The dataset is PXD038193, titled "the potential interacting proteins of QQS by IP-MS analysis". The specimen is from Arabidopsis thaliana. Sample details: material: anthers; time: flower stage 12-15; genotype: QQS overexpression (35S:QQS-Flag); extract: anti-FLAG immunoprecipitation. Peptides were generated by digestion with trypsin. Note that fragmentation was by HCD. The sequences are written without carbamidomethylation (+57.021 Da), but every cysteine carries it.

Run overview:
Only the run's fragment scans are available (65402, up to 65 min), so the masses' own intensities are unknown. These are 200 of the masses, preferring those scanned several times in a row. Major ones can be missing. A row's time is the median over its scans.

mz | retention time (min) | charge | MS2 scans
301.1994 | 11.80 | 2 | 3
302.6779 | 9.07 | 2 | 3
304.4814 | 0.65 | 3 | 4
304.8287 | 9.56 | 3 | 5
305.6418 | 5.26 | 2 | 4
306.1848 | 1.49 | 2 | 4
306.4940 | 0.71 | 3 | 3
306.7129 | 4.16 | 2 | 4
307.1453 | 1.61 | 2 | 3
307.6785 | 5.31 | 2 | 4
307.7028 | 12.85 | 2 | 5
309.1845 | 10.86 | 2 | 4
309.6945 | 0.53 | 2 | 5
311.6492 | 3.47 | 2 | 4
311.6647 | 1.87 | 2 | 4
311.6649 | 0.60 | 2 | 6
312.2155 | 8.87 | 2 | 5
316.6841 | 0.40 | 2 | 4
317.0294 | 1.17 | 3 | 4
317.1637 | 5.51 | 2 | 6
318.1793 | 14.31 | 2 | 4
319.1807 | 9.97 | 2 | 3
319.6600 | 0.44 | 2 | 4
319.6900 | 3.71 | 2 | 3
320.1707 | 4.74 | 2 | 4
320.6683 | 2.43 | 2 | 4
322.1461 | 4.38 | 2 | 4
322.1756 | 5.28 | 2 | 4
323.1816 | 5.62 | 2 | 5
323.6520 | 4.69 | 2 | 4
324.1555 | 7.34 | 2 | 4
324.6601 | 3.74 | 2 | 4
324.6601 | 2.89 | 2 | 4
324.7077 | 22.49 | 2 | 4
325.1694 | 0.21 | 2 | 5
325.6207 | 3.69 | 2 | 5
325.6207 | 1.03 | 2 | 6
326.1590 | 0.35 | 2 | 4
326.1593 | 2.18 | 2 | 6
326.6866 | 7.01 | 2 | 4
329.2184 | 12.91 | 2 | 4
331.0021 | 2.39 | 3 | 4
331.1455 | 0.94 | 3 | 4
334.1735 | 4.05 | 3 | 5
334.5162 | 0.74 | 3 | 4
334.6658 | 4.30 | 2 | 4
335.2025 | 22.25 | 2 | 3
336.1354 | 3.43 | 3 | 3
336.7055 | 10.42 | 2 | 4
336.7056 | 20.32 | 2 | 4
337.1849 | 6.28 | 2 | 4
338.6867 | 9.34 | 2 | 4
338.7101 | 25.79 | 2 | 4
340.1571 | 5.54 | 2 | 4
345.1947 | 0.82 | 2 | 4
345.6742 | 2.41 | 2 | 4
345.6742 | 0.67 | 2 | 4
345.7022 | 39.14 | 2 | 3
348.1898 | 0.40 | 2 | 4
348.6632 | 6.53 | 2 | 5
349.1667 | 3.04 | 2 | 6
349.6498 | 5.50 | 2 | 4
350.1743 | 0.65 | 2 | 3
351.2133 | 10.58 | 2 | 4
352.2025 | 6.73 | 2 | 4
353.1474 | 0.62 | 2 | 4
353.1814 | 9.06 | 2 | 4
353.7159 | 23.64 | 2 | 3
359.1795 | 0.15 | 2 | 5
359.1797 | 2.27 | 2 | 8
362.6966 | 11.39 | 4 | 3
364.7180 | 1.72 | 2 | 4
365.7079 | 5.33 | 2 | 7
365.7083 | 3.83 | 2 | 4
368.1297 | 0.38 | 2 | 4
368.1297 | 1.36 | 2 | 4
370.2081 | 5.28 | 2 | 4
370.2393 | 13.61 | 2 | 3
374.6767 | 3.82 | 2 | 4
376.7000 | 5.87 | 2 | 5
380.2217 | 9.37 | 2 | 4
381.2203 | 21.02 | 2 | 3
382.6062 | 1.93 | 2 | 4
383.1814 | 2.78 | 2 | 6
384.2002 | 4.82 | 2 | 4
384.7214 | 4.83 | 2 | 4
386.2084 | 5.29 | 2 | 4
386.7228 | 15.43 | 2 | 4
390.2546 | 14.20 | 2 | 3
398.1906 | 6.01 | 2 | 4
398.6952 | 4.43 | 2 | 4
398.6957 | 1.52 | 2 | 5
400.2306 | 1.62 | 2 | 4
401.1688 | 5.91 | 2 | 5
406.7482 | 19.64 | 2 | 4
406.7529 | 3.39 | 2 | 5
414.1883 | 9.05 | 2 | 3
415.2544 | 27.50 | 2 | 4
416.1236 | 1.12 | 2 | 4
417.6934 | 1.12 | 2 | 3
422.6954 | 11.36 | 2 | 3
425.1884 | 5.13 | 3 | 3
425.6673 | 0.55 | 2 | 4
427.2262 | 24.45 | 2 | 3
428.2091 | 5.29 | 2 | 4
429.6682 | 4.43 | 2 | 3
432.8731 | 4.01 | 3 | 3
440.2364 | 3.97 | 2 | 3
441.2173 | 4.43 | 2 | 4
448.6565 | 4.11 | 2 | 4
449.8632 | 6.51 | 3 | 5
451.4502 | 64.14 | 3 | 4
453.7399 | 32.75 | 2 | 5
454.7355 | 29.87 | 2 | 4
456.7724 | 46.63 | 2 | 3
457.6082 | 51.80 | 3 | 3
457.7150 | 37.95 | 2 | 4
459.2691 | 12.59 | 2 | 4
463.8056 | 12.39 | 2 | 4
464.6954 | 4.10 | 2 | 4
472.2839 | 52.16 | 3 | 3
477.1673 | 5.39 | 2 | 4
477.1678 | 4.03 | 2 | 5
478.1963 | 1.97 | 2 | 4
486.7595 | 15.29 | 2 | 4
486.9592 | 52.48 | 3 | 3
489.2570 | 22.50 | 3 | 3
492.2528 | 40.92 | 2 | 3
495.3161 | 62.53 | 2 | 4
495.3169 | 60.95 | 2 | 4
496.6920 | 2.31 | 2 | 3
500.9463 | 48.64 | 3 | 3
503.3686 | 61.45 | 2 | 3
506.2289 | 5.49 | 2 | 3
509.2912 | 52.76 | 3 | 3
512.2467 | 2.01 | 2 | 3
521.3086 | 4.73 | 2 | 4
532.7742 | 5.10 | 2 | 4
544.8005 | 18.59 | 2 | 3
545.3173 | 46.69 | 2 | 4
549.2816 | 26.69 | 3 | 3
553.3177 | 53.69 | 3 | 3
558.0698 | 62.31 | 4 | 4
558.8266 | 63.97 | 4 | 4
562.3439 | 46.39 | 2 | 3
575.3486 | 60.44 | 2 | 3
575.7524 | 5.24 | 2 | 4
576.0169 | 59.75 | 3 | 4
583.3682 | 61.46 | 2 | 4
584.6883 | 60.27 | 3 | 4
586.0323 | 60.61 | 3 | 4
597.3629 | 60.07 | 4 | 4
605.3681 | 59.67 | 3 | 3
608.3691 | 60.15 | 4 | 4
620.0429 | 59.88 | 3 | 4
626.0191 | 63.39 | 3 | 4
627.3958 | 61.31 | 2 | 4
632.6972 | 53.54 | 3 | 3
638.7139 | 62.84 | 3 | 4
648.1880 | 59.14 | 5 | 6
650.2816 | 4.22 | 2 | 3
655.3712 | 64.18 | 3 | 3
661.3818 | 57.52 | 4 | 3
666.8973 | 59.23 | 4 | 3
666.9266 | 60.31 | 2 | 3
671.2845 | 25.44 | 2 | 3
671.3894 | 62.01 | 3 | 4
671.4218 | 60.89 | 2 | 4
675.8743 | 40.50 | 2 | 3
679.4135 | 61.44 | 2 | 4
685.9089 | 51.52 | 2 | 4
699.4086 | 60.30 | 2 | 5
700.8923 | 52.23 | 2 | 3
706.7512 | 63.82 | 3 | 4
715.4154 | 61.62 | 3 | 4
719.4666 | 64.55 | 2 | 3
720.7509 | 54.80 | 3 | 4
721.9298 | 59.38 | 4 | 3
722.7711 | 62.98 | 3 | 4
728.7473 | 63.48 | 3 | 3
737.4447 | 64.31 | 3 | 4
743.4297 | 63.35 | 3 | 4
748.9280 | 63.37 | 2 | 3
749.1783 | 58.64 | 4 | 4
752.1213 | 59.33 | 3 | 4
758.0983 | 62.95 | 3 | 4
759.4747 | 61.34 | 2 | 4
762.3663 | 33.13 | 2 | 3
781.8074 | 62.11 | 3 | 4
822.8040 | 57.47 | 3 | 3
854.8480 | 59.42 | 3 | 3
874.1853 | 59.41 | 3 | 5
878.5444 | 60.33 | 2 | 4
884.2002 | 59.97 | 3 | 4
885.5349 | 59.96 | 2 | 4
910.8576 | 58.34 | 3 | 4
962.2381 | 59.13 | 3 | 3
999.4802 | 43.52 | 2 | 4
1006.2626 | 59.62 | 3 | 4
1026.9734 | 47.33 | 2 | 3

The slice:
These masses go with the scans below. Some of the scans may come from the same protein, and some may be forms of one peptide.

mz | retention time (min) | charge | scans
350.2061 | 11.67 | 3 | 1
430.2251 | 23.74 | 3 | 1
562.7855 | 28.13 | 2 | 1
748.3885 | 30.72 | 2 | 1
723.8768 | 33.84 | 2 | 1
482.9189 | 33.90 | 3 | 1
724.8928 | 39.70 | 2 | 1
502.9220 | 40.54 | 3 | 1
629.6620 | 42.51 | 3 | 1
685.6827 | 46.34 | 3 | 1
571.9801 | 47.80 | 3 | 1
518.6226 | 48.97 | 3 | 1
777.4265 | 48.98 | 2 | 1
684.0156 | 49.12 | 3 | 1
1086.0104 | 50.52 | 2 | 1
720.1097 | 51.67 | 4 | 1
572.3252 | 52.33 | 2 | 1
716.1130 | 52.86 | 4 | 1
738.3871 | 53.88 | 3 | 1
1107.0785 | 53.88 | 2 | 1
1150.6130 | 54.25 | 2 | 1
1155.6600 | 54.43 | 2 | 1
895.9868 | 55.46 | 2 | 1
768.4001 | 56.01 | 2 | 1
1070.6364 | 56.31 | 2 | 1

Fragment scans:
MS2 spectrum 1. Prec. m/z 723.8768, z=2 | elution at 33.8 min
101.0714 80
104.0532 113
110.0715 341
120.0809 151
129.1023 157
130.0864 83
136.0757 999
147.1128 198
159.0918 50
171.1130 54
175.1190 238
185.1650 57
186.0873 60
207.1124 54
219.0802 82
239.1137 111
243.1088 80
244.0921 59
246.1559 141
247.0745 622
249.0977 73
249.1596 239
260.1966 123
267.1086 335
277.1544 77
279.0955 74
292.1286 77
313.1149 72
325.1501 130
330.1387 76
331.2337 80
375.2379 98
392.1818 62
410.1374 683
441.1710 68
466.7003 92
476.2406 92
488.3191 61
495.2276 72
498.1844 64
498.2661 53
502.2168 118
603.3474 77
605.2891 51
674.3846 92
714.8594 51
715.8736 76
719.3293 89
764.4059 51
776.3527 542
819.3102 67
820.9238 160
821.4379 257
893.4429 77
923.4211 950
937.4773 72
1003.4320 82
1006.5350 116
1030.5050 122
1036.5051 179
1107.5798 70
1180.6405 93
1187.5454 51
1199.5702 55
Explained peaks: 147.1128 is y1, 260.1966 is y2, 331.2337 is y3, 1180.6405 is y10, 267.1086 is b2, 819.3102 is b6, 466.7003 is b7++, 1003.4320 is b8, 502.2168 is b8++, 1187.5454 is b10, 129.1023 is y1-H2O, 130.0864 is y1-NH3, 249.0977 is b2-H2O, 239.1137 is a2, 101.0714 is imm Q, 110.0715 is imm H, 136.0757 is imm Y
Peptide: HETCYQIALAIK
Confidence in the match: very strong, 99%
From: 5-methyltetrahydropteroyltriglutamate--homocysteine methyltransferase 1 (MS1, O50008) (or a close relative)

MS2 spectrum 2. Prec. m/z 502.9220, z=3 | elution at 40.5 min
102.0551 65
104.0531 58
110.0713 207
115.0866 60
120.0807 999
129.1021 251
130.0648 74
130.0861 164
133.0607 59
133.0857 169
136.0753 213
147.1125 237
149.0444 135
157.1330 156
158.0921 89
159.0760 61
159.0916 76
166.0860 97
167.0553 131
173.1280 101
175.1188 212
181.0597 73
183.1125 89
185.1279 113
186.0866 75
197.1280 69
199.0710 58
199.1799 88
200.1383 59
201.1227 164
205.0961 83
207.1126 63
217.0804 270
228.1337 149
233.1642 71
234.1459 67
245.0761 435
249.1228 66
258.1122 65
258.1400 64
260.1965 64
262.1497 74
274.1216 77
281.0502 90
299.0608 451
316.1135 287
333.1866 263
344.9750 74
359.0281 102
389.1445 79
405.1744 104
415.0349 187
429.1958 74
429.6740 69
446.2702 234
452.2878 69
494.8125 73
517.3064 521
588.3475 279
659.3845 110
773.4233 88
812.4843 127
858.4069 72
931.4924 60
Explained peaks: 175.1188 is y1, 262.1497 is y2, 333.1866 is y3, 446.2702 is y4, 517.3064 is y5, 588.3475 is y6, 659.3845 is y7, 773.4233 is y8, 931.4924 is y10, 245.0761 is b2, 316.1135 is b3, 429.1958 is b4, 158.0921 is y1-NH3, 217.0804 is a2, 157.1330 is internal AL-CO, 159.0760 is internal SA, 185.1279 is internal AL, 186.0866 is internal AN, 102.0551 is imm E, 120.0807 is imm F
Peptide: DEALFSANAAALASR
Confidence in the match: very strong, 99%
From: 5-methyltetrahydropteroyltriglutamate--homocysteine methyltransferase 1 (MS1, O50008)

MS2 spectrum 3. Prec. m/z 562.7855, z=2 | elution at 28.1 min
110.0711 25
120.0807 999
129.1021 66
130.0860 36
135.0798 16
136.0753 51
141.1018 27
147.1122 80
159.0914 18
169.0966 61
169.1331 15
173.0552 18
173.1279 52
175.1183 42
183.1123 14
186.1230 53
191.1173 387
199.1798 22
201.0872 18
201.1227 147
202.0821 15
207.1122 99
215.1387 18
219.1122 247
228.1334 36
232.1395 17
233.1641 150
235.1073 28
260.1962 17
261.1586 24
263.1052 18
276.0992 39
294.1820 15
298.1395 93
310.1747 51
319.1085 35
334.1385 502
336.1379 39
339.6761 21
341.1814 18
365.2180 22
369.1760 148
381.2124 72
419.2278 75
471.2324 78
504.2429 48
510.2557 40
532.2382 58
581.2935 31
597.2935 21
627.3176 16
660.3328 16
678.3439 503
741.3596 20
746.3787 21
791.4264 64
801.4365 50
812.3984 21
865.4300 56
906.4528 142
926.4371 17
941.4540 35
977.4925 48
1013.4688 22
Explained peaks: 147.1122 is y1, 310.1747 is y2, 381.2124 is y3, 510.2557 is y4, 581.2935 is y5, 678.3439 is y6, 339.6761 is y6++, 791.4264 is y7, 906.4528 is y8, 977.4925 is y9, 219.1122 is b2, 334.1385 is b3, 129.1021 is y1-H2O, 130.0860 is y1-NH3, 660.3328 is y6-H2O, 191.1173 is a2, 141.1018 is internal PA-CO, 169.0966 is internal PA, 201.0872 is internal AE, 207.1122 is internal AY-CO, 235.1073 is internal AY, 298.1395 is internal PAE, 369.1760 is internal PAEA, 532.2382 is internal PAEAY, 120.0807 is imm F, 136.0753 is imm Y
Peptide: FADIPAEAYK
Confidence in the match: very strong, 99%
From: 5-methyltetrahydropteroyltriglutamate--homocysteine methyltransferase 1 (MS1, O50008) (or a close relative)

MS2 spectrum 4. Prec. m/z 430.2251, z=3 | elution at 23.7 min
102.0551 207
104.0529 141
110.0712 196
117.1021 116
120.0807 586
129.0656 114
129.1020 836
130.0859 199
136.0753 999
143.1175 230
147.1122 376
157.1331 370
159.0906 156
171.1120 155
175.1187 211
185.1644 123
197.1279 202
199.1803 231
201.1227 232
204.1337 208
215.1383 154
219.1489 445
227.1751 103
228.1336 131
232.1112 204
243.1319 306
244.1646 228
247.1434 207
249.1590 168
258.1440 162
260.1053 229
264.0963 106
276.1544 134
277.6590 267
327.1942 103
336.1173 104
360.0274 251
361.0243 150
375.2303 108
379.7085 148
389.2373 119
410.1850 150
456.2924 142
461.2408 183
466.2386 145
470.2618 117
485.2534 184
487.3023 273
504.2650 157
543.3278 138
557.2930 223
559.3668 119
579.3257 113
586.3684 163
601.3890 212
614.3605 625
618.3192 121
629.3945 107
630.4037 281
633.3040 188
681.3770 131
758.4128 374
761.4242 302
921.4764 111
Explained peaks: 147.1122 is y1, 276.1544 is y2, 389.2373 is y3, 504.2650 is y4, 633.3040 is y5, 557.2930 is b5, 129.1020 is y1-H2O, 130.0859 is y1-NH3, 258.1440 is y2-H2O, 157.1331 is a2, 102.0551 is imm E
Peptide: AIKDEVEDLEK
Confidence in the match: strong, 90%
From: 5-methyltetrahydropteroyltriglutamate--homocysteine methyltransferase 1 (MS1, O50008) (or a close relative)

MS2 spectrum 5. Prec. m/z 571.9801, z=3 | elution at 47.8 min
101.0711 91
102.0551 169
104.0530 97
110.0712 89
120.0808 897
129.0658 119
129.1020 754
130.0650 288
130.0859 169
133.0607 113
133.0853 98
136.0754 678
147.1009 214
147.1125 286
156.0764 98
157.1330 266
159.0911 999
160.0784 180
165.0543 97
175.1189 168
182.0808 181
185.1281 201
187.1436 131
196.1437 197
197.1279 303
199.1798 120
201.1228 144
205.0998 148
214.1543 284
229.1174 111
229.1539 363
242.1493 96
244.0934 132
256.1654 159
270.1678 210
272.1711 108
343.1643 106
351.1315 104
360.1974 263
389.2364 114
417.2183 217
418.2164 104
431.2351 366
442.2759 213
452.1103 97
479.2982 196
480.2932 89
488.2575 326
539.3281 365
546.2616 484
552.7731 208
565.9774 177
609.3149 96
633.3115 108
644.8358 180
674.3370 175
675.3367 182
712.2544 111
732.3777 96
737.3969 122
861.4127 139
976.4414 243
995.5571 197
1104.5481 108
Relative to scan 4, the neutral mass is about 425.27 Da heavier. The peaks in common include scan 4's y1, y3 and y5.
Explained peaks: 147.1125 is y1, 389.2364 is y3, 633.3115 is y5, 732.3777 is y6, 861.4127 is y7, 976.4414 is y8, 1104.5481 is y9, 552.7731 is y9++, 609.3149 is y10++, 644.8358 is y11++, 242.1493 is b2, 129.1020 is y1-H2O, 130.0859 is y1-NH3, 479.2982 is b5-H2O, 101.0711 is a1, 214.1543 is a2, 565.9774 is p-H2O+++, 102.0551 is imm E
Peptide: QIALAIKDEVEDLEK
Confidence in the match: very strong, 99%
From: 5-methyltetrahydropteroyltriglutamate--homocysteine methyltransferase 1 (MS1, O50008) (or a close relative)

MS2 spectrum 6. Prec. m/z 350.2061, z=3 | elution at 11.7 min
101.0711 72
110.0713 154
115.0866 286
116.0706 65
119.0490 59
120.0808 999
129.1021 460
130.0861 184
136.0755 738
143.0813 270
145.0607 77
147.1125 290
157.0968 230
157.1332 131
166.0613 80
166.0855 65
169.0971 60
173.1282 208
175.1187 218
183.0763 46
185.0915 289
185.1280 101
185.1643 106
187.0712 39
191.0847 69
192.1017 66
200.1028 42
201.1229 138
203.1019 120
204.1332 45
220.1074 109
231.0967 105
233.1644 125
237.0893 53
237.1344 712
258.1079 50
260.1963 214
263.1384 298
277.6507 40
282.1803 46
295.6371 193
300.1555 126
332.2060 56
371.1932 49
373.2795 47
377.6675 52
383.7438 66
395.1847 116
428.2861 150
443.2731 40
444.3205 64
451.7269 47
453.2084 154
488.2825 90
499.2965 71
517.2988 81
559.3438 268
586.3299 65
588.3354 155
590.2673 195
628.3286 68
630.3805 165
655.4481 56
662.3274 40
Explained peaks: 147.1125 is y1, 260.1963 is y2, 428.2861 is y4, 655.4481 is y6, 443.2731 is y8++, 129.1021 is y1-H2O, 130.0861 is y1-NH3, 383.7438 is y7-H2O++, 136.0755 is imm Y
Peptide: YTEVKPALK
Confidence in the match: very strong, 99%
From: 5-methyltetrahydropteroyltriglutamate--homocysteine methyltransferase 1 (MS1, O50008) (or a close relative)

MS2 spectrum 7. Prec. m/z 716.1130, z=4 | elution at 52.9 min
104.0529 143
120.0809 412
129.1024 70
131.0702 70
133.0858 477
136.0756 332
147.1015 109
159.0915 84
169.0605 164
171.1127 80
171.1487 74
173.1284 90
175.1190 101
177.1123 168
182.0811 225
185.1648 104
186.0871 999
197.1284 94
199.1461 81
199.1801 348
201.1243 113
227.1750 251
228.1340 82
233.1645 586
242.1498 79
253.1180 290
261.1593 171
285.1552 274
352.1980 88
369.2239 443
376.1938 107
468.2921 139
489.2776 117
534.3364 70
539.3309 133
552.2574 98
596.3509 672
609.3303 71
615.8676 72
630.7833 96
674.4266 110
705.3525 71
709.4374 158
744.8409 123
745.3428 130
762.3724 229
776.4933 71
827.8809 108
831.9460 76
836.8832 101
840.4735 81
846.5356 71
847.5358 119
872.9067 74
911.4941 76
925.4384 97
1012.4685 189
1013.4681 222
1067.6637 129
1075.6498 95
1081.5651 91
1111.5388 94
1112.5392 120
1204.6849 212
Explained peaks: 175.1190 is y1, 369.2239 is y3, 468.2921 is y4, 539.3309 is y5, 596.3509 is y6, 709.4374 is y7, 840.4735 is y8, 261.1593 is b2, 925.4384 is b16++, 352.1980 is y3-NH3, 233.1645 is a2, 228.1340 is internal GAV, 242.1498 is internal LGA, 104.0529 is imm M, 120.0809 is imm F, 136.0756 is imm Y
Peptide: FIPSNTFAHYDQVLDTTAMLGAVPPR
Confidence in the match: strong, 90%
From: 5-methyltetrahydropteroyltriglutamate--homocysteine methyltransferase 1 (MS1, O50008)
Looks chimeric with: GQVPTPVLQIVSYGSEISNR (3+), giving 186.0871 is b2, 285.1552 is b3, 376.1938 is y3, 489.2776 is y4, 705.3525 is y6, 762.3724 is y7, 1012.4685 is y9, 1111.5388 is y10

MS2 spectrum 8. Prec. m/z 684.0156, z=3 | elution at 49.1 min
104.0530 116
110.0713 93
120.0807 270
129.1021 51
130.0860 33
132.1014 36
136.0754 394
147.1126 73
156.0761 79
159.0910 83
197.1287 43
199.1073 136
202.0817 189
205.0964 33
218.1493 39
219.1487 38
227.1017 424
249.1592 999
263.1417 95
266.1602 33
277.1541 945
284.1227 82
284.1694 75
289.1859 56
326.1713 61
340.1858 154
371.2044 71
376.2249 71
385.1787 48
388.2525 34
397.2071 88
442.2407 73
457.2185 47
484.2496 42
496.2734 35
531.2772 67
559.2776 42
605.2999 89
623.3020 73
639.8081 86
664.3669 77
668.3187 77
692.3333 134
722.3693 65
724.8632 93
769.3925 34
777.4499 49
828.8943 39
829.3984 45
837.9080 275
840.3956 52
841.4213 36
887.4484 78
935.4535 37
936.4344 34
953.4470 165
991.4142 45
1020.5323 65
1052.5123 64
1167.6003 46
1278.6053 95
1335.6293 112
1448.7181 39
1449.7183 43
Explained peaks: 147.1126 is y1, 284.1694 is y2, 371.2044 is y3, 442.2407 is y4, 605.2999 is y5, 692.3333 is y6, 953.4470 is y8, 1052.5123 is y9, 1278.6053 is y11, 639.8081 is y11++, 1335.6293 is y12, 668.3187 is y12++, 1448.7181 is y13, 724.8632 is y13++, 837.9080 is y15++, 887.4484 is y16++, 277.1541 is b2, 376.2249 is b3, 129.1021 is y1-H2O, 130.0860 is y1-NH3, 266.1602 is y2-H2O, 828.8943 is y15-H2O++, 829.3984 is y15-NH3++, 249.1592 is a2, 197.1287 is internal VP, 199.1073 is internal PE-CO, 227.1017 is internal PE, 284.1227 is internal GPE, 326.1713 is internal VPE, 340.1858 is internal PEL, 397.2071 is internal PELG, 623.3020 is internal PELGPE, 110.0713 is imm H, 120.0807 is imm F, 136.0754 is imm Y, 1449.7183 is y13 13C
Peptide: YIVPELGPEVNFSYASHK
Confidence in the match: very strong, 99%
From: 5-methyltetrahydropteroyltriglutamate--homocysteine methyltransferase 1 (MS1, O50008)

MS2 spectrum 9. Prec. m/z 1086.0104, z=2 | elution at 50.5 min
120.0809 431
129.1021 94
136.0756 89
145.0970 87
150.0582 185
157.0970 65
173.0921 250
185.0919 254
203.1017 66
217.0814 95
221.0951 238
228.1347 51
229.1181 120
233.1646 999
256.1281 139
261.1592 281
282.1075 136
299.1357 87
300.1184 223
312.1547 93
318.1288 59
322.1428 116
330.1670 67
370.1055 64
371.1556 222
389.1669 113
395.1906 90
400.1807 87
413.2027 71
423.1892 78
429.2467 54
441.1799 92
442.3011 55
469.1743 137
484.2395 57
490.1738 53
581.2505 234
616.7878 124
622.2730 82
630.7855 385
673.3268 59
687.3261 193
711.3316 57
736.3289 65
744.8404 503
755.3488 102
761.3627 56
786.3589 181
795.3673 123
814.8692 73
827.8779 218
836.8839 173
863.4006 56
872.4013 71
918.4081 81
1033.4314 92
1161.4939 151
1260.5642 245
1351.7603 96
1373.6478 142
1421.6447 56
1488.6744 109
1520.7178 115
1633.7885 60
Explained peaks: 150.0582 is y1, 221.0951 is y2, 322.1428 is y3, 423.1892 is y4, 261.1592 is b2, 1421.6447 is b12, 711.3316 is b12++, 1520.7178 is b13, 1633.7885 is b14, 233.1646 is a2, 299.1357 is internal PSN, 300.1184 is internal DTT-H2O, 312.1547 is internal LDT-H2O, 318.1288 is internal DTT, 330.1670 is internal LDT, 389.1669 is internal DTTA, 400.1807 is internal PSNT, 120.0809 is imm F, 136.0756 is imm Y
Peptide: FIPSNTFAHYDQVLDTTAM
Confidence in the match: strong, 90%
From: 5-methyltetrahydropteroyltriglutamate--homocysteine methyltransferase 1 (MS1, O50008)

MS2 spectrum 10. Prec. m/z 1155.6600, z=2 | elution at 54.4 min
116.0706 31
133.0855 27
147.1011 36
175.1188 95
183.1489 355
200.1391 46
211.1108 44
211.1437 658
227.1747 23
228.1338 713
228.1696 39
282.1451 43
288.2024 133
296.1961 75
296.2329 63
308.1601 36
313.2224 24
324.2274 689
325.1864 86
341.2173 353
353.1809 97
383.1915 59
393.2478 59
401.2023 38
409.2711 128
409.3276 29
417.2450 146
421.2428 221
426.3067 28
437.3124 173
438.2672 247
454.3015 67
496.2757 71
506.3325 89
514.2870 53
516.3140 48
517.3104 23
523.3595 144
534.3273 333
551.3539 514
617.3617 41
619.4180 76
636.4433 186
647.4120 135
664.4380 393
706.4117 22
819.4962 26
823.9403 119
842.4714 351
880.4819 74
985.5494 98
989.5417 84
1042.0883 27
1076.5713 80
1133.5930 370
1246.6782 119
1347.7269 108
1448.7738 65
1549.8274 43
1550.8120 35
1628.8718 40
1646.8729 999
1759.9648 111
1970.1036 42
Explained peaks: 175.1188 is y1, 288.2024 is y2, 417.2450 is y3, 516.3140 is y4, 617.3617 is y5, 842.4714 is y7, 989.5417 is y8, 1076.5713 is y9, 1133.5930 is y10, 1246.6782 is y11, 1347.7269 is y12, 1448.7738 is y13, 1549.8274 is y14, 1646.8729 is y15, 823.9403 is y15++, 1759.9648 is y16, 880.4819 is y16++, 1970.1036 is y18, 985.5494 is y18++, 1042.0883 is y19++, 228.1338 is b2, 341.2173 is b3, 438.2672 is b4, 551.3539 is b5, 664.4380 is b6, 1628.8718 is y15-H2O, 421.2428 is b4-NH3, 534.3273 is b5-NH3, 647.4120 is b6-NH3, 200.1391 is a2, 313.2224 is a3, 523.3595 is a5, 636.4433 is a6, 183.1489 is internal LP-CO, 211.1437 is internal LP, 227.1747 is internal IL, 324.2274 is internal LPI, 325.1864 is internal NLP, 401.2023 is internal PTTT, 437.3124 is internal LPIL, 514.2870 is internal PTTTI
Peptide: LNLPILPTTTIGSFPQTVELR
Confidence in the match: very strong, 99%
From: 5-methyltetrahydropteroyltriglutamate--homocysteine methyltransferase 1 (MS1, O50008) (or a close relative)

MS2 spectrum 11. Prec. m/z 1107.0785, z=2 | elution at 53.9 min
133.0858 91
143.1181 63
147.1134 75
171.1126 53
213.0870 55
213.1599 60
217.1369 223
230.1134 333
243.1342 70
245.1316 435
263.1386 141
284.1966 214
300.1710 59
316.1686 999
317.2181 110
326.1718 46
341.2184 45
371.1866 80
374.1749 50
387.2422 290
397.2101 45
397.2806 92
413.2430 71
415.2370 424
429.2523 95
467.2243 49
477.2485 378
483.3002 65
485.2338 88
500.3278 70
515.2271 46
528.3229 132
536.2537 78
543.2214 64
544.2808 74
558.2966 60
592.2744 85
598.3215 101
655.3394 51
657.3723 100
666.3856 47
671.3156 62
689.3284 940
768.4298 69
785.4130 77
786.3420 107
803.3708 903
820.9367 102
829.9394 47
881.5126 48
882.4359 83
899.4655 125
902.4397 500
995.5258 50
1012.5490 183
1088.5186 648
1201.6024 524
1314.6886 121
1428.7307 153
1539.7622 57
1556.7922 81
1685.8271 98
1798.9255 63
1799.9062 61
Explained peaks: 147.1134 is y1, 317.2181 is y3, 477.2485 is y4, 592.2744 is y5, 689.3284 is y6, 803.3708 is y7, 902.4397 is y8, 1088.5186 is y9, 1201.6024 is y10, 1314.6886 is y11, 1428.7307 is y12, 1556.7922 is y13, 1685.8271 is y14, 1798.9255 is y15, 245.1316 is b2, 316.1686 is b3, 415.2370 is b4, 528.3229 is b5, 899.4655 is b8, 1012.5490 is b9, 671.3156 is y6-H2O, 786.3420 is y7-NH3, 536.2537 is y9-NH3++, 1539.7622 is y13-NH3, 882.4359 is b8-NH3, 995.5258 is b9-NH3, 217.1369 is a2, 387.2422 is a4, 500.3278 is a5, 143.1181 is internal AV-CO, 171.1126 is internal AV, 213.0870 is internal PD, 213.1599 is internal VL, 243.1342 is internal LE, 284.1966 is internal LAV, 300.1710 is internal LW, 341.2184 is internal NIL, 397.2806 is internal LAVL, 485.2338 is internal LEQN, 543.2214 is internal PDCGL
Peptide: MLAVLEQNILWVNPDCGLK
Confidence in the match: very strong, 99%
From: 5-methyltetrahydropteroyltriglutamate--homocysteine methyltransferase 1 (MS1, O50008) (or a close relative)

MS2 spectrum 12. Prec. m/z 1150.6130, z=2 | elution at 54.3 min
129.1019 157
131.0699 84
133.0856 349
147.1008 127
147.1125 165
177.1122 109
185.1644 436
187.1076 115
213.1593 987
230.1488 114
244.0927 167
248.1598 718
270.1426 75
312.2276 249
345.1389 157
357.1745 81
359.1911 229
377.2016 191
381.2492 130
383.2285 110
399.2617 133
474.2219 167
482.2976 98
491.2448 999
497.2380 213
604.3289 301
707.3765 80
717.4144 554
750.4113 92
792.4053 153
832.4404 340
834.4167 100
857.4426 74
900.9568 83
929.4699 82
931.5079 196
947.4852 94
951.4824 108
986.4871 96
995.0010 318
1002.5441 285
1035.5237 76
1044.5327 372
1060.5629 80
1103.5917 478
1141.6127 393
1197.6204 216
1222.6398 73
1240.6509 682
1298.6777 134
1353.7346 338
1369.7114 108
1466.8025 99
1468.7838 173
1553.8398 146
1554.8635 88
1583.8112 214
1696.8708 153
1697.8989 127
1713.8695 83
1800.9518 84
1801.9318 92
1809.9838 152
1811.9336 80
Explained peaks: 147.1125 is y1, 248.1598 is y2, 377.2016 is y3, 491.2448 is y4, 604.3289 is y5, 717.4144 is y6, 832.4404 is y7, 931.5079 is y8, 1002.5441 is y9, 1103.5917 is y10, 1240.6509 is y11, 1353.7346 is y12, 1466.8025 is y13, 1553.8398 is y14, 1713.8695 is y15, 857.4426 is y15++, 900.9568 is y16++, 951.4824 is y17++, 995.0010 is y18++, 1044.5327 is y19++, 213.1593 is b2, 312.2276 is b3, 399.2617 is b4, 947.4852 is b9, 1060.5629 is b10, 1197.6204 is b11, 1298.6777 is b12, 1369.7114 is b13, 1468.7838 is b14, 1583.8112 is b15, 792.4053 is b15++, 1809.9838 is b17, 129.1019 is y1-H2O, 230.1488 is y2-H2O, 359.1911 is y3-H2O, 474.2219 is y4-NH3, 1222.6398 is y11-H2O, 986.4871 is y18-NH3++, 1035.5237 is y19-H2O++, 381.2492 is b4-H2O, 482.2976 is b5-H2O, 929.4699 is b9-H2O, 185.1644 is a2, 1141.6127 is p-H2O++, 187.1076 is internal VS, 244.0927 is internal NE, 345.1389 is internal NET, 357.1745 is internal INE
Peptide: LVVSTSCSLLHTAVDLINETK
Confidence in the match: very strong, 99%
From: 5-methyltetrahydropteroyltriglutamate--homocysteine methyltransferase 1 (MS1, O50008) (or a close relative)

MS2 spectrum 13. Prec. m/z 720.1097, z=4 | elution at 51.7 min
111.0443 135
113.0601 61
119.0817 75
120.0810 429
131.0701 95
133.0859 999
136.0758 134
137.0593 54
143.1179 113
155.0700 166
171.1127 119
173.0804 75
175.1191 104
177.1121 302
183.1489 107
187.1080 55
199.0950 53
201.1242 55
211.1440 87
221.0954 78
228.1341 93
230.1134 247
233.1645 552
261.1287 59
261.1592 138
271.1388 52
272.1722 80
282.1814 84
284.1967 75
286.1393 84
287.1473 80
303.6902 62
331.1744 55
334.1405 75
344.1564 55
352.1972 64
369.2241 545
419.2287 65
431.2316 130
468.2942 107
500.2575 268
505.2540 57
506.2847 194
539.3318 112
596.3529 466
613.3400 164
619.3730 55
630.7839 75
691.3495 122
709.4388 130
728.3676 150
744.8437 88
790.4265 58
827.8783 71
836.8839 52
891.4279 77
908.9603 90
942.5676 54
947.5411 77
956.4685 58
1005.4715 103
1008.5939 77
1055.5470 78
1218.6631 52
Relative to scan 7, the neutral mass is about 15.99 Da heavier. The peaks in common include that scan's b2, y1, y3, y4, y5, y6 and y7.
Explained peaks: 175.1191 is y1, 272.1722 is y2, 369.2241 is y3, 468.2942 is y4, 539.3318 is y5, 596.3529 is y6, 709.4388 is y7, 261.1592 is b2, 352.1972 is y3-NH3, 233.1645 is a2, 228.1341 is internal GAV, 120.0810 is imm F, 136.0758 is imm Y
Peptide: FIPSNTFAHYDQVLDTTAM[+15.9949]LGAVPPR
Confidence in the match: strong, 90%
From: 5-methyltetrahydropteroyltriglutamate--homocysteine methyltransferase 1 (MS1, O50008)

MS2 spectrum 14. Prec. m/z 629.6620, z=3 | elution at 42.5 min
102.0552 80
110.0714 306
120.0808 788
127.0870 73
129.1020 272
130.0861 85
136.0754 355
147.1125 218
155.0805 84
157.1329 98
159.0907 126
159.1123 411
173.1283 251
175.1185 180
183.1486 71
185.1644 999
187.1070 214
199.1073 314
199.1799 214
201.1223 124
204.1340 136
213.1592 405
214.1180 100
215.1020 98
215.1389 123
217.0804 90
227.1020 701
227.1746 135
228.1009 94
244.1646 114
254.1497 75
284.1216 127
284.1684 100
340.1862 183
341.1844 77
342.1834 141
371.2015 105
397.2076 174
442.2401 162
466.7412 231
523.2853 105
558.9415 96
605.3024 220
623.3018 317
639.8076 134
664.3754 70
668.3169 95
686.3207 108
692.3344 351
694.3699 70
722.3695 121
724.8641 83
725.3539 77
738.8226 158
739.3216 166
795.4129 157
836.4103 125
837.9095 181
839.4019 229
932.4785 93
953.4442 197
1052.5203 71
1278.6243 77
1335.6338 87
Against scan 8, the neutral mass is about 163.06 Da lighter. Shared peaks include that scan's y6, y8, y9, y11++, y12, y12++, y13++ and y15++. Shifted by that mass: scan 8's b3 to 213.1592 (b2 here).
Explained peaks: 147.1125 is y1, 284.1684 is y2, 371.2015 is y3, 442.2401 is y4, 605.3024 is y5, 692.3344 is y6, 839.4019 is y7, 953.4442 is y8, 1052.5203 is y9, 639.8076 is y11++, 1335.6338 is y12, 668.3169 is y12++, 724.8641 is y13++, 837.9095 is y15++, 558.9415 is y15+++, 213.1592 is b2, 129.1020 is y1-H2O, 130.0861 is y1-NH3, 185.1644 is a2, 127.0870 is internal GP-CO, 155.0805 is internal GP, 199.1073 is internal PE-CO, 214.1180 is internal VN, 227.1020 is internal PE, 284.1216 is internal GPE, 340.1862 is internal PEL, 397.2076 is internal PELG, 623.3018 is internal PELGPE, 102.0552 is imm E, 110.0714 is imm H, 120.0808 is imm F, 136.0754 is imm Y
Peptide: IVPELGPEVNFSYASHK
Confidence in the match: very strong, 99%
From: 5-methyltetrahydropteroyltriglutamate--homocysteine methyltransferase 1 (MS1, O50008)

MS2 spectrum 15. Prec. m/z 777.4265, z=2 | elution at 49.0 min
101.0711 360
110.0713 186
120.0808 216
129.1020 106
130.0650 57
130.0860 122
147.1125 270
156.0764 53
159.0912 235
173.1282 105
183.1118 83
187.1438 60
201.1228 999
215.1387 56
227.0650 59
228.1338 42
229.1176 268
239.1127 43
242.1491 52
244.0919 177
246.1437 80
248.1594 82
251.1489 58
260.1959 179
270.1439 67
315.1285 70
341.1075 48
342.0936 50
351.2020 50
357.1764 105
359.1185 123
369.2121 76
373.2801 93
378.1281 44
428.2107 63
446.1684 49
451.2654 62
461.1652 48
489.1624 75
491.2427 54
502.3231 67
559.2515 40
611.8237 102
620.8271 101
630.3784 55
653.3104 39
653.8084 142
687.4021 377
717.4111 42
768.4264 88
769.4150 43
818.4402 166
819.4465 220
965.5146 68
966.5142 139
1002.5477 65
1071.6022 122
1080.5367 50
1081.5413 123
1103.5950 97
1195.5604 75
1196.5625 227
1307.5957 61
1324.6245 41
Relative to scan 12, the neutral mass is about 746.37 Da lighter. Shared peaks include that scan's y1, y2, y4, y6, y9 and y10.
Explained peaks: 147.1125 is y1, 248.1594 is y2, 491.2427 is y4, 717.4111 is y6, 1002.5477 is y9, 1103.5950 is y10, 620.8271 is y11++, 201.1228 is b2, 451.2654 is b4, 129.1020 is y1-H2O, 130.0860 is y1-NH3, 611.8237 is y11-H2O++, 183.1118 is b2-H2O, 173.1282 is a2, 768.4264 is p-H2O++, 357.1764 is internal INE, 110.0713 is imm H
Peptide: SLLHTAVDLINETK
Confidence in the match: very strong, 99%
From: 5-methyltetrahydropteroyltriglutamate--homocysteine methyltransferase 1 (MS1, O50008) (or a close relative)

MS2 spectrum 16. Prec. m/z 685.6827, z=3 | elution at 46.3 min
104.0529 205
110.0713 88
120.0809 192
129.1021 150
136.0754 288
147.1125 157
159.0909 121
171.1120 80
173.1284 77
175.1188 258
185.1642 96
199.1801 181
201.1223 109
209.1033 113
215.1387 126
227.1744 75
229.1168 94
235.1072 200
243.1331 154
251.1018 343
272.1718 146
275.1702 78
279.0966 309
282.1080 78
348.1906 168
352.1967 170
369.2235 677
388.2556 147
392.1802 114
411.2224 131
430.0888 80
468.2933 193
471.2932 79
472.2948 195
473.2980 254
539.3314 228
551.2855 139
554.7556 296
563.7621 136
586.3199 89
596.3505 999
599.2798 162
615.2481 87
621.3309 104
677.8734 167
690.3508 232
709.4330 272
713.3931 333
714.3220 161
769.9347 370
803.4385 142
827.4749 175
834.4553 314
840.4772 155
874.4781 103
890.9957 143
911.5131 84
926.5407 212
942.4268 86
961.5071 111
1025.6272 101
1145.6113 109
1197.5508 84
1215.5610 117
Against scan 7, the neutral mass is about 806.40 Da lighter. Shared peaks include scan 7's y1, y3, y4, y5, y6, y7 and y8.
Explained peaks: 175.1188 is y1, 272.1718 is y2, 369.2235 is y3, 468.2933 is y4, 539.3314 is y5, 596.3505 is y6, 709.4330 is y7, 840.4772 is y8, 911.5131 is y9, 209.1033 is b2, 615.2481 is b5, 714.3220 is b6, 942.4268 is b8, 1215.5610 is b11, 352.1967 is y3-NH3, 563.7621 is b10-H2O++, 1197.5508 is b11-H2O, 599.2798 is b11-H2O++, 171.1120 is internal LG, 201.1223 is internal LD-CO, 229.1168 is internal LD, 251.1018 is internal YD-CO, 279.0966 is internal YD, 104.0529 is imm M, 110.0713 is imm H, 136.0754 is imm Y
Peptide: AHYDQVLDTTAMLGAVPPR
Confidence in the match: very strong, 99%
From: 5-methyltetrahydropteroyltriglutamate--homocysteine methyltransferase 1 (MS1, O50008)

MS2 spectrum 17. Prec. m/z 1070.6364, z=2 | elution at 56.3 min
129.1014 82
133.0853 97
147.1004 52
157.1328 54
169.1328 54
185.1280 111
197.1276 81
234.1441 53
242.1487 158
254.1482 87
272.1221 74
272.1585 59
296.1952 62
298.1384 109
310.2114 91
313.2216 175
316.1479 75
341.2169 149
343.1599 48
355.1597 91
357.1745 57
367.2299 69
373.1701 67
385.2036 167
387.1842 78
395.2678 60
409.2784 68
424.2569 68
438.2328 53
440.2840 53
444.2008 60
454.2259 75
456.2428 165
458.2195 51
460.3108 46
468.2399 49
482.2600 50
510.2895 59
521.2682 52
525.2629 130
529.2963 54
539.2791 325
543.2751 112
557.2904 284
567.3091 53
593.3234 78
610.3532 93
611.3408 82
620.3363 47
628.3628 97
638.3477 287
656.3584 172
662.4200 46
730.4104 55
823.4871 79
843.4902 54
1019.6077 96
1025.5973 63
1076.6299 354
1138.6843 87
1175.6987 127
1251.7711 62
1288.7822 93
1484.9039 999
Explained peaks: 234.1441 is y2, 460.3108 is y4, 823.4871 is y7, 1019.6077 is y9, 1076.6299 is y10, 1175.6987 is y11, 1288.7822 is y12, 1484.9039 is y14, 185.1280 is b2, 242.1487 is b3, 341.2169 is b4, 456.2428 is b5, 557.2904 is b6, 656.3584 is b7, 129.1014 is y1-H2O, 438.2328 is b5-H2O, 539.2791 is b6-H2O, 638.3477 is b7-H2O, 157.1328 is a2, 313.2216 is a4, 529.2963 is a6, 628.3628 is a7, 169.1328 is internal VP-CO, 197.1276 is internal VP, 254.1482 is internal VGP, 272.1221 is internal GVD, 296.1952 is internal VPV, 298.1384 is internal VDT-H2O, 310.2114 is internal PVL, 316.1479 is internal VDT, 367.2299 is internal LVGP, 373.1701 is internal GVDT, 385.2036 is internal LGVD, 409.2784 is internal VPVL
Peptide: ALGVDTVPVLVGPVSYLLLSK
Confidence in the match: very strong, 99%
From: 5-methyltetrahydropteroyltriglutamate--homocysteine methyltransferase 1 (MS1, O50008)

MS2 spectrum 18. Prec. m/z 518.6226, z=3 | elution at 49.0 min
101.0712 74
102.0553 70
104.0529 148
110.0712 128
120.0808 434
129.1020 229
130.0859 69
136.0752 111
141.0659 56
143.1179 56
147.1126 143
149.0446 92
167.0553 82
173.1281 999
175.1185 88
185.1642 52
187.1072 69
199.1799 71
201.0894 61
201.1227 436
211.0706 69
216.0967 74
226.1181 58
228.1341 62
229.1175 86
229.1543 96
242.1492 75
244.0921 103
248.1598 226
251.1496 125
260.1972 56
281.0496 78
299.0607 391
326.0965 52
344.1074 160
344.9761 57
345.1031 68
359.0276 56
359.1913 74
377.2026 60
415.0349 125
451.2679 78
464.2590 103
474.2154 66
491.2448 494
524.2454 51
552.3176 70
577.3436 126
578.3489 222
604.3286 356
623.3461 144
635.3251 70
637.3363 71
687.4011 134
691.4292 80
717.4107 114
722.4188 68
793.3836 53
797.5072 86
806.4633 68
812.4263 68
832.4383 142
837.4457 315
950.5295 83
The same neutral mass as scan 15, at another charge and at about the same time. Shared peaks include scan 15's b2, b4, y1, y2, y4 and y6.
Explained peaks: 147.1126 is y1, 248.1598 is y2, 377.2026 is y3, 491.2448 is y4, 604.3286 is y5, 717.4107 is y6, 832.4383 is y7, 201.1227 is b2, 451.2679 is b4, 552.3176 is b5, 623.3461 is b6, 722.4188 is b7, 837.4457 is b8, 950.5295 is b9, 129.1020 is y1-H2O, 130.0859 is y1-NH3, 359.1913 is y3-H2O, 474.2154 is y4-NH3, 173.1281 is a2, 216.0967 is internal NE-CO, 228.1341 is internal IN, 229.1175 is internal DL, 244.0921 is internal NE, 251.1496 is internal LH, 102.0553 is imm E, 110.0712 is imm H
Peptide: SLLHTAVDLINETK
Confidence in the match: very strong, 99%
From: 5-methyltetrahydropteroyltriglutamate--homocysteine methyltransferase 1 (MS1, O50008) (or a close relative)

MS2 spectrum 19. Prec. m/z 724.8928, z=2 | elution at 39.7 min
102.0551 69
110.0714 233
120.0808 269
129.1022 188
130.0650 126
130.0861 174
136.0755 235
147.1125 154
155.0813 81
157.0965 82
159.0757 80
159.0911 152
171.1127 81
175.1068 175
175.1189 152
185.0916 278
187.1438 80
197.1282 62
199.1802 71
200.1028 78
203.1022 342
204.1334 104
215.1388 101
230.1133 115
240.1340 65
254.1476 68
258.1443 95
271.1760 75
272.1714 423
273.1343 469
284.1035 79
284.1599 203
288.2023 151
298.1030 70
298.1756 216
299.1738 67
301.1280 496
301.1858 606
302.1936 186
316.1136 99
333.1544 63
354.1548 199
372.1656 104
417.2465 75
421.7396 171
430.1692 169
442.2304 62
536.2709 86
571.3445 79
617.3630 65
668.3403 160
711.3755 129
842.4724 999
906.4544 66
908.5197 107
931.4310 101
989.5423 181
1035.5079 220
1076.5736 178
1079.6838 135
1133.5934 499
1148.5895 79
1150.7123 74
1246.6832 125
Against scan 10, this peptide measures about 861.53 Da lighter. The peaks in common include that scan's y2, y3, y5, y7, y8, y9, y10 and y11.
Explained peaks: 175.1189 is y1, 288.2023 is y2, 417.2465 is y3, 617.3630 is y5, 842.4724 is y7, 421.7396 is y7++, 989.5423 is y8, 1076.5736 is y9, 1133.5934 is y10, 1246.6832 is y11, 203.1022 is b2, 271.1760 is y2-NH3, 185.0916 is b2-H2O, 298.1756 is b3-H2O, 442.2304 is b5-H2O, 175.1068 is a2, 240.1340 is internal IGS-H2O, 258.1443 is internal IGS, 102.0551 is imm E, 120.0808 is imm F
Peptide: TTIGSFPQTVELR
Confidence in the match: very strong, 99%
From: 5-methyltetrahydropteroyltriglutamate--homocysteine methyltransferase 1 (MS1, O50008) (or a close relative)

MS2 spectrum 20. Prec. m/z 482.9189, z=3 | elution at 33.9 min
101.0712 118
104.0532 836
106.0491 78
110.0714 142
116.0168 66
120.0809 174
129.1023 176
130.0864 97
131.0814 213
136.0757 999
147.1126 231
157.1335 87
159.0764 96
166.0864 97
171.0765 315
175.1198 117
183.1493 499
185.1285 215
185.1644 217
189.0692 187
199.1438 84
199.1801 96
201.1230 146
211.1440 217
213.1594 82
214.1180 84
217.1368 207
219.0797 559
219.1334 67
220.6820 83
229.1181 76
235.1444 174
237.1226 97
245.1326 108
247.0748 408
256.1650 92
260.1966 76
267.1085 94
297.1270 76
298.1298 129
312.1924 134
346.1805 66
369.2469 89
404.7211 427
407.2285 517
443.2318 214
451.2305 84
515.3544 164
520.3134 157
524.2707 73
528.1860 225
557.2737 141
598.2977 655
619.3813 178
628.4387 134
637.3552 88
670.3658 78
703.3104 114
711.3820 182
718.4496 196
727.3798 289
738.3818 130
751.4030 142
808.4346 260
The same neutral mass as scan 1, in a different charge state and at about the same time. Shared peaks include scan 1's b2, y1 and y2.
Explained peaks: 147.1126 is y1, 260.1966 is y2, 515.3544 is y5, 628.4387 is y6, 267.1085 is b2, 528.1860 is b4, 129.1023 is y1-H2O, 130.0864 is y1-NH3, 101.0712 is imm Q, 110.0714 is imm H, 136.0757 is imm Y
Peptide: HETCYQIALAIK
Confidence in the match: very strong, 99%
From: 5-methyltetrahydropteroyltriglutamate--homocysteine methyltransferase 1 (MS1, O50008) (or a close relative)
Looks chimeric with: DMVVLPYK (2+), giving 247.0748 is b2, 407.2285 is y3, 520.3134 is y4, 619.3813 is y5, 718.4496 is y6

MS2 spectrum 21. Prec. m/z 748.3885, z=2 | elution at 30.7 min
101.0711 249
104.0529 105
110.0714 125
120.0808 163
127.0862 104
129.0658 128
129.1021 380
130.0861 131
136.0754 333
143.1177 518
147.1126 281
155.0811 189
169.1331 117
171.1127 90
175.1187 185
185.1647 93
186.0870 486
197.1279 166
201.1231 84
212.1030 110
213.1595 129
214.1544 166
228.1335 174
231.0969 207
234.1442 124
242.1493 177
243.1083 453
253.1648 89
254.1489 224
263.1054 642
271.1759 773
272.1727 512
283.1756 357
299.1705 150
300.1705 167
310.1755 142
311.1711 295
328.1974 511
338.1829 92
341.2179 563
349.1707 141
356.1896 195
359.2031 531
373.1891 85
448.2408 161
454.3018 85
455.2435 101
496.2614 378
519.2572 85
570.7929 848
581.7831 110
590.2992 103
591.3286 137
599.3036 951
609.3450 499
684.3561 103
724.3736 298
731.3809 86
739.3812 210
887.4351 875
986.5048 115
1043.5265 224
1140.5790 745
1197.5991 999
Explained peaks: 175.1187 is y1, 272.1727 is y2, 359.2031 is y3, 496.2614 is y4, 724.3736 is y6, 986.5048 is y8, 1043.5265 is y9, 1140.5790 is y10, 570.7929 is y10++, 1197.5991 is y11, 599.3036 is y11++, 684.3561 is y13++, 129.0658 is b2, 186.0870 is b3, 299.1705 is b4, 356.1896 is b5, 590.2992 is y11-H2O++, 338.1829 is b5-H2O, 591.3286 is b8-H2O, 101.0711 is a2, 271.1759 is a4, 328.1974 is a5, 739.3812 is p-H2O++, 127.0862 is internal GP-CO, 143.1177 is internal GI-CO, 155.0811 is internal GP, 171.1127 is internal GI, 212.1030 is internal GPG, 228.1335 is internal GIG, 242.1493 is internal AGI, 254.1489 is internal PGV, 311.1711 is internal GPGV, 110.0714 is imm H, 136.0754 is imm Y
Peptide: GAGIGPGVYDIHSPR
Confidence in the match: very strong, 99%
From: 5-methyltetrahydropteroyltriglutamate--homocysteine methyltransferase 1 (MS1, O50008) (or a close relative)

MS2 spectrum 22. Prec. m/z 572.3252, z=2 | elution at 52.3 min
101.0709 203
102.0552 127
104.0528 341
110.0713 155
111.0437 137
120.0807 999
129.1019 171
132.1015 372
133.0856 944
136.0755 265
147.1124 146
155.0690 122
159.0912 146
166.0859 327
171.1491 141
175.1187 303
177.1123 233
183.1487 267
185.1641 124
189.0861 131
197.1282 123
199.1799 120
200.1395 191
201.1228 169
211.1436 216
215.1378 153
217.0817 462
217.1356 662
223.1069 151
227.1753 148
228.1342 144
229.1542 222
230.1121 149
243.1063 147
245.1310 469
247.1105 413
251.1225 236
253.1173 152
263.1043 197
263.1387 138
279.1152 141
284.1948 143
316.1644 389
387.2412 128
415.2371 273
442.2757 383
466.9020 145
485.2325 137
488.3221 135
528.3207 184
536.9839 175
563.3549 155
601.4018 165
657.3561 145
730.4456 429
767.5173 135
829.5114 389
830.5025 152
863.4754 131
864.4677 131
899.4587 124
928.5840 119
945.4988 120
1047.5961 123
Compared with scan 11, the neutral mass is about 1069.51 Da lighter. Recurring here: that scan's b2, b3, b4, b5 and b8.
Explained peaks: 132.1015 is y1, 245.1310 is b2, 316.1644 is b3, 415.2371 is b4, 528.3207 is b5, 657.3561 is b6, 899.4587 is b8, 227.1753 is y2-H2O, 217.1356 is a2, 387.2412 is a4, 101.0709 is imm Q, 102.0552 is imm E, 104.0528 is imm M
Peptide: MLAVLEQNIL
Confidence in the match: very strong, 99%
From: 5-methyltetrahydropteroyltriglutamate--homocysteine methyltransferase 1 (MS1, O50008) (or a close relative)

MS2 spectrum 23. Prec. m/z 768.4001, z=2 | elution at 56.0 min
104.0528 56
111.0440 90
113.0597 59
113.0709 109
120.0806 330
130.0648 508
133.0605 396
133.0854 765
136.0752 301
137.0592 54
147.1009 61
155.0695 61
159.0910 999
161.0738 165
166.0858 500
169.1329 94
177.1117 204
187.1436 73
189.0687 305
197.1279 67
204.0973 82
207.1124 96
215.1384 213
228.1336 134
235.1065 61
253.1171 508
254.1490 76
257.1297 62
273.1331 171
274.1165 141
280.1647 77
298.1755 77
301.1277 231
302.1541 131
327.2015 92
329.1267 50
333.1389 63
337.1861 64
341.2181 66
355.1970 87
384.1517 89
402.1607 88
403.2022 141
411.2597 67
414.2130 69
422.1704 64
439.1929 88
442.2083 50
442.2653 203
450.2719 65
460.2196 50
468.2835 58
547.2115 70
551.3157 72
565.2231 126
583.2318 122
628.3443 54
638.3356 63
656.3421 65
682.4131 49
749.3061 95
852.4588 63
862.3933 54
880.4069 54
Explained peaks: 166.0858 is y1, 253.1171 is y2, 439.1929 is y3, 189.0687 is b2, 302.1541 is b3, 403.2022 is b4, 460.2196 is b5, 656.3421 is b7, 235.1065 is y2-H2O, 442.2083 is b5-H2O, 638.3356 is b7-H2O, 852.4588 is b9-H2O, 161.0738 is a2, 628.3443 is a7, 254.1490 is internal GPV, 280.1647 is internal PVT-H2O, 298.1755 is internal PVT, 341.2181 is internal ILN, 355.1970 is internal TGPV, 411.2597 is internal PVTI, 414.2130 is internal LNW, 442.2653 is internal TILN, 104.0528 is imm M, 120.0806 is imm F, 159.0910 is imm W
Peptide: GMLTGPVTILNWSF
Confidence in the match: very strong, 99%
From: 5-methyltetrahydropteroyltriglutamate--homocysteine methyltransferase 1 (MS1, O50008) (or a close relative)

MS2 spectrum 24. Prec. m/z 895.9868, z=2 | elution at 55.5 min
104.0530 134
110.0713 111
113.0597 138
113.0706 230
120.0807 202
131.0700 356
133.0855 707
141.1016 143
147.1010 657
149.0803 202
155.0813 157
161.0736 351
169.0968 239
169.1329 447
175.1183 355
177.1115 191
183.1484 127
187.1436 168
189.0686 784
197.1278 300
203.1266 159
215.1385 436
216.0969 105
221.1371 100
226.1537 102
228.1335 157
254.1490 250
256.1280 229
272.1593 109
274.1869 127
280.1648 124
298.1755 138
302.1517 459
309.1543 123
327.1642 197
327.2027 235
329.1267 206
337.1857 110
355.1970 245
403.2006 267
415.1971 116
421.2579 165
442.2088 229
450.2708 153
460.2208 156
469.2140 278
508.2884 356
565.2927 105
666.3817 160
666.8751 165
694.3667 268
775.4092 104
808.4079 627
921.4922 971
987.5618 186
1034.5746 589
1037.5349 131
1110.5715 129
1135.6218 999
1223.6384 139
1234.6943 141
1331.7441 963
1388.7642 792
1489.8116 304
Against scan 23, the neutral mass is about 255.17 Da heavier. The peaks in common include scan 23's b2, b3, b4 and b5. Shifted by that mass: that scan's y1 to 421.2579 (y3 here), y2 to 508.2884 (y4 here), y3 to 694.3667 (y5 here).
Explained peaks: 175.1183 is y1, 274.1869 is y2, 421.2579 is y3, 508.2884 is y4, 694.3667 is y5, 808.4079 is y6, 921.4922 is y7, 1034.5746 is y8, 1135.6218 is y9, 1234.6943 is y10, 1331.7441 is y11, 666.3817 is y11++, 1388.7642 is y12, 1489.8116 is y13, 189.0686 is b2, 302.1517 is b3, 403.2006 is b4, 460.2208 is b5, 442.2088 is b5-H2O, 161.0736 is a2, 155.0813 is internal GP, 169.1329 is internal PV-CO, 187.1436 is internal LT-CO, 197.1278 is internal PV, 215.1385 is internal LT, 228.1335 is internal LN, 254.1490 is internal GPV, 256.1280 is internal TGP, 272.1593 is internal LTG, 280.1648 is internal PVT-H2O, 298.1755 is internal PVT, 355.1970 is internal TGPV, 104.0530 is imm M, 120.0807 is imm F
Peptide: GMLTGPVTILNWSFVR
Confidence in the match: very strong, 99%
From: 5-methyltetrahydropteroyltriglutamate--homocysteine methyltransferase 1 (MS1, O50008) (or a close relative)

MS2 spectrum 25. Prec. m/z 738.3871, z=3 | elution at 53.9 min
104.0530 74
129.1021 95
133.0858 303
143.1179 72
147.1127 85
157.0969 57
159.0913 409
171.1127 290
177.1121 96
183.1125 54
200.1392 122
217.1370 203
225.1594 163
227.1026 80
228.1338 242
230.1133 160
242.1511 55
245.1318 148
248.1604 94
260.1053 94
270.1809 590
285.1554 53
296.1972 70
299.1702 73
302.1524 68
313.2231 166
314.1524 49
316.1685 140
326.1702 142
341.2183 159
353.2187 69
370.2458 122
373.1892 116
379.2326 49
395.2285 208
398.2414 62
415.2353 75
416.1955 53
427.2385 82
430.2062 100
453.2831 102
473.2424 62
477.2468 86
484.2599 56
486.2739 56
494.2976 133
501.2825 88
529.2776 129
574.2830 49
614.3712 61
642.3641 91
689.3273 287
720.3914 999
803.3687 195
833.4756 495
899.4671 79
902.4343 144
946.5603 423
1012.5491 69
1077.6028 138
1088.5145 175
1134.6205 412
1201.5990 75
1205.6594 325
Same neutral mass as scan 11, at another charge and at about the same time. Recurring here: scan 11's b9, y1, y4, y6, y7, y8, y9 and y10.
Explained peaks: 147.1127 is y1, 477.2468 is y4, 689.3273 is y6, 803.3687 is y7, 902.4343 is y8, 1088.5145 is y9, 1201.5990 is y10, 245.1318 is b2, 316.1685 is b3, 415.2353 is b4, 899.4671 is b8, 1012.5491 is b9, 129.1021 is y1-H2O, 217.1370 is a2, 104.0530 is imm M, 159.0913 is imm W
Peptide: MLAVLEQNILWVNPDCGLK
Confidence in the match: very strong, 99%
From: 5-methyltetrahydropteroyltriglutamate--homocysteine methyltransferase 1 (MS1, O50008) (or a close relative)
Looks chimeric with: LGVAGMLLPEVFTK (2+), giving 171.1127 is b2, 248.1604 is y2, 270.1809 is b3, 341.2183 is b4, 395.2285 is y3, 398.2414 is b5, 494.2976 is y4, 529.2776 is b6, 642.3641 is b7, 720.3914 is y6, 833.4756 is y7, 946.5603 is y8, 1077.6028 is y9, 1134.6205 is y10, 1205.6594 is y11

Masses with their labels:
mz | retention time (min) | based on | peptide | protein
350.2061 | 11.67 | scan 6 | YTEVKPALK | MS1 (or a close relative)
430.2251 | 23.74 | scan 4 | AIKDEVEDLEK | MS1 (or a close relative)
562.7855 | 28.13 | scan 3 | FADIPAEAYK | MS1 (or a close relative)
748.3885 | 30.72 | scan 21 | GAGIGPGVYDIHSPR | MS1 (or a close relative)
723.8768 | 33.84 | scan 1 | HETCYQIALAIK | MS1 (or a close relative)
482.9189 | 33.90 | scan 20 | HETCYQIALAIK | MS1 (or a close relative)
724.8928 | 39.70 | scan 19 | TTIGSFPQTVELR | MS1 (or a close relative)
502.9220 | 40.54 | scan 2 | DEALFSANAAALASR | MS1
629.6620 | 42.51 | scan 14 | IVPELGPEVNFSYASHK | MS1
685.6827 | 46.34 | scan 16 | AHYDQVLDTTAMLGAVPPR | MS1
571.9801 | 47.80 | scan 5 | QIALAIKDEVEDLEK | MS1 (or a close relative)
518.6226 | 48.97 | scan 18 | SLLHTAVDLINETK | MS1 (or a close relative)
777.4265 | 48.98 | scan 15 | SLLHTAVDLINETK | MS1 (or a close relative)
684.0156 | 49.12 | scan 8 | YIVPELGPEVNFSYASHK | MS1
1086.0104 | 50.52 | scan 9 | FIPSNTFAHYDQVLDTTAM | MS1
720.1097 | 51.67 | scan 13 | FIPSNTFAHYDQVLDTTAM[+15.9949]LGAVPPR | MS1
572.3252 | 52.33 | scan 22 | MLAVLEQNIL | MS1 (or a close relative)
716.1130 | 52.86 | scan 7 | FIPSNTFAHYDQVLDTTAMLGAVPPR | MS1
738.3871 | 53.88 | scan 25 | MLAVLEQNILWVNPDCGLK | MS1 (or a close relative)
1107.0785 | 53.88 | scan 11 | MLAVLEQNILWVNPDCGLK | MS1 (or a close relative)
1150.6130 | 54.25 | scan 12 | LVVSTSCSLLHTAVDLINETK | MS1 (or a close relative)
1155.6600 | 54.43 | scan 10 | LNLPILPTTTIGSFPQTVELR | MS1 (or a close relative)
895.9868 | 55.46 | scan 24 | GMLTGPVTILNWSFVR | MS1 (or a close relative)
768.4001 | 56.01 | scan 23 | GMLTGPVTILNWSF | MS1 (or a close relative)
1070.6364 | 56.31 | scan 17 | ALGVDTVPVLVGPVSYLLLSK | MS1

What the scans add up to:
- Scans 1, 2, 3, 4, 5, 6, 7, 8, 9, 10, 11, 12, 13, 14, 15, 16, 17, 18, 19, 20, 21, 22, 23, 24 and 25: 21 peptides of 5-methyltetrahydropteroyltriglutamate--homocysteine methyltransferase 1 (MS1, O50008). These scans cover residues 56-81, 119-136, 146-166, 244-253, 322-342, 373-387, 427-447, 556-571, 577-596, 690-704, 718-736 and 740-748 of its 765 residues. 14 of the peptides could also come from a close relative.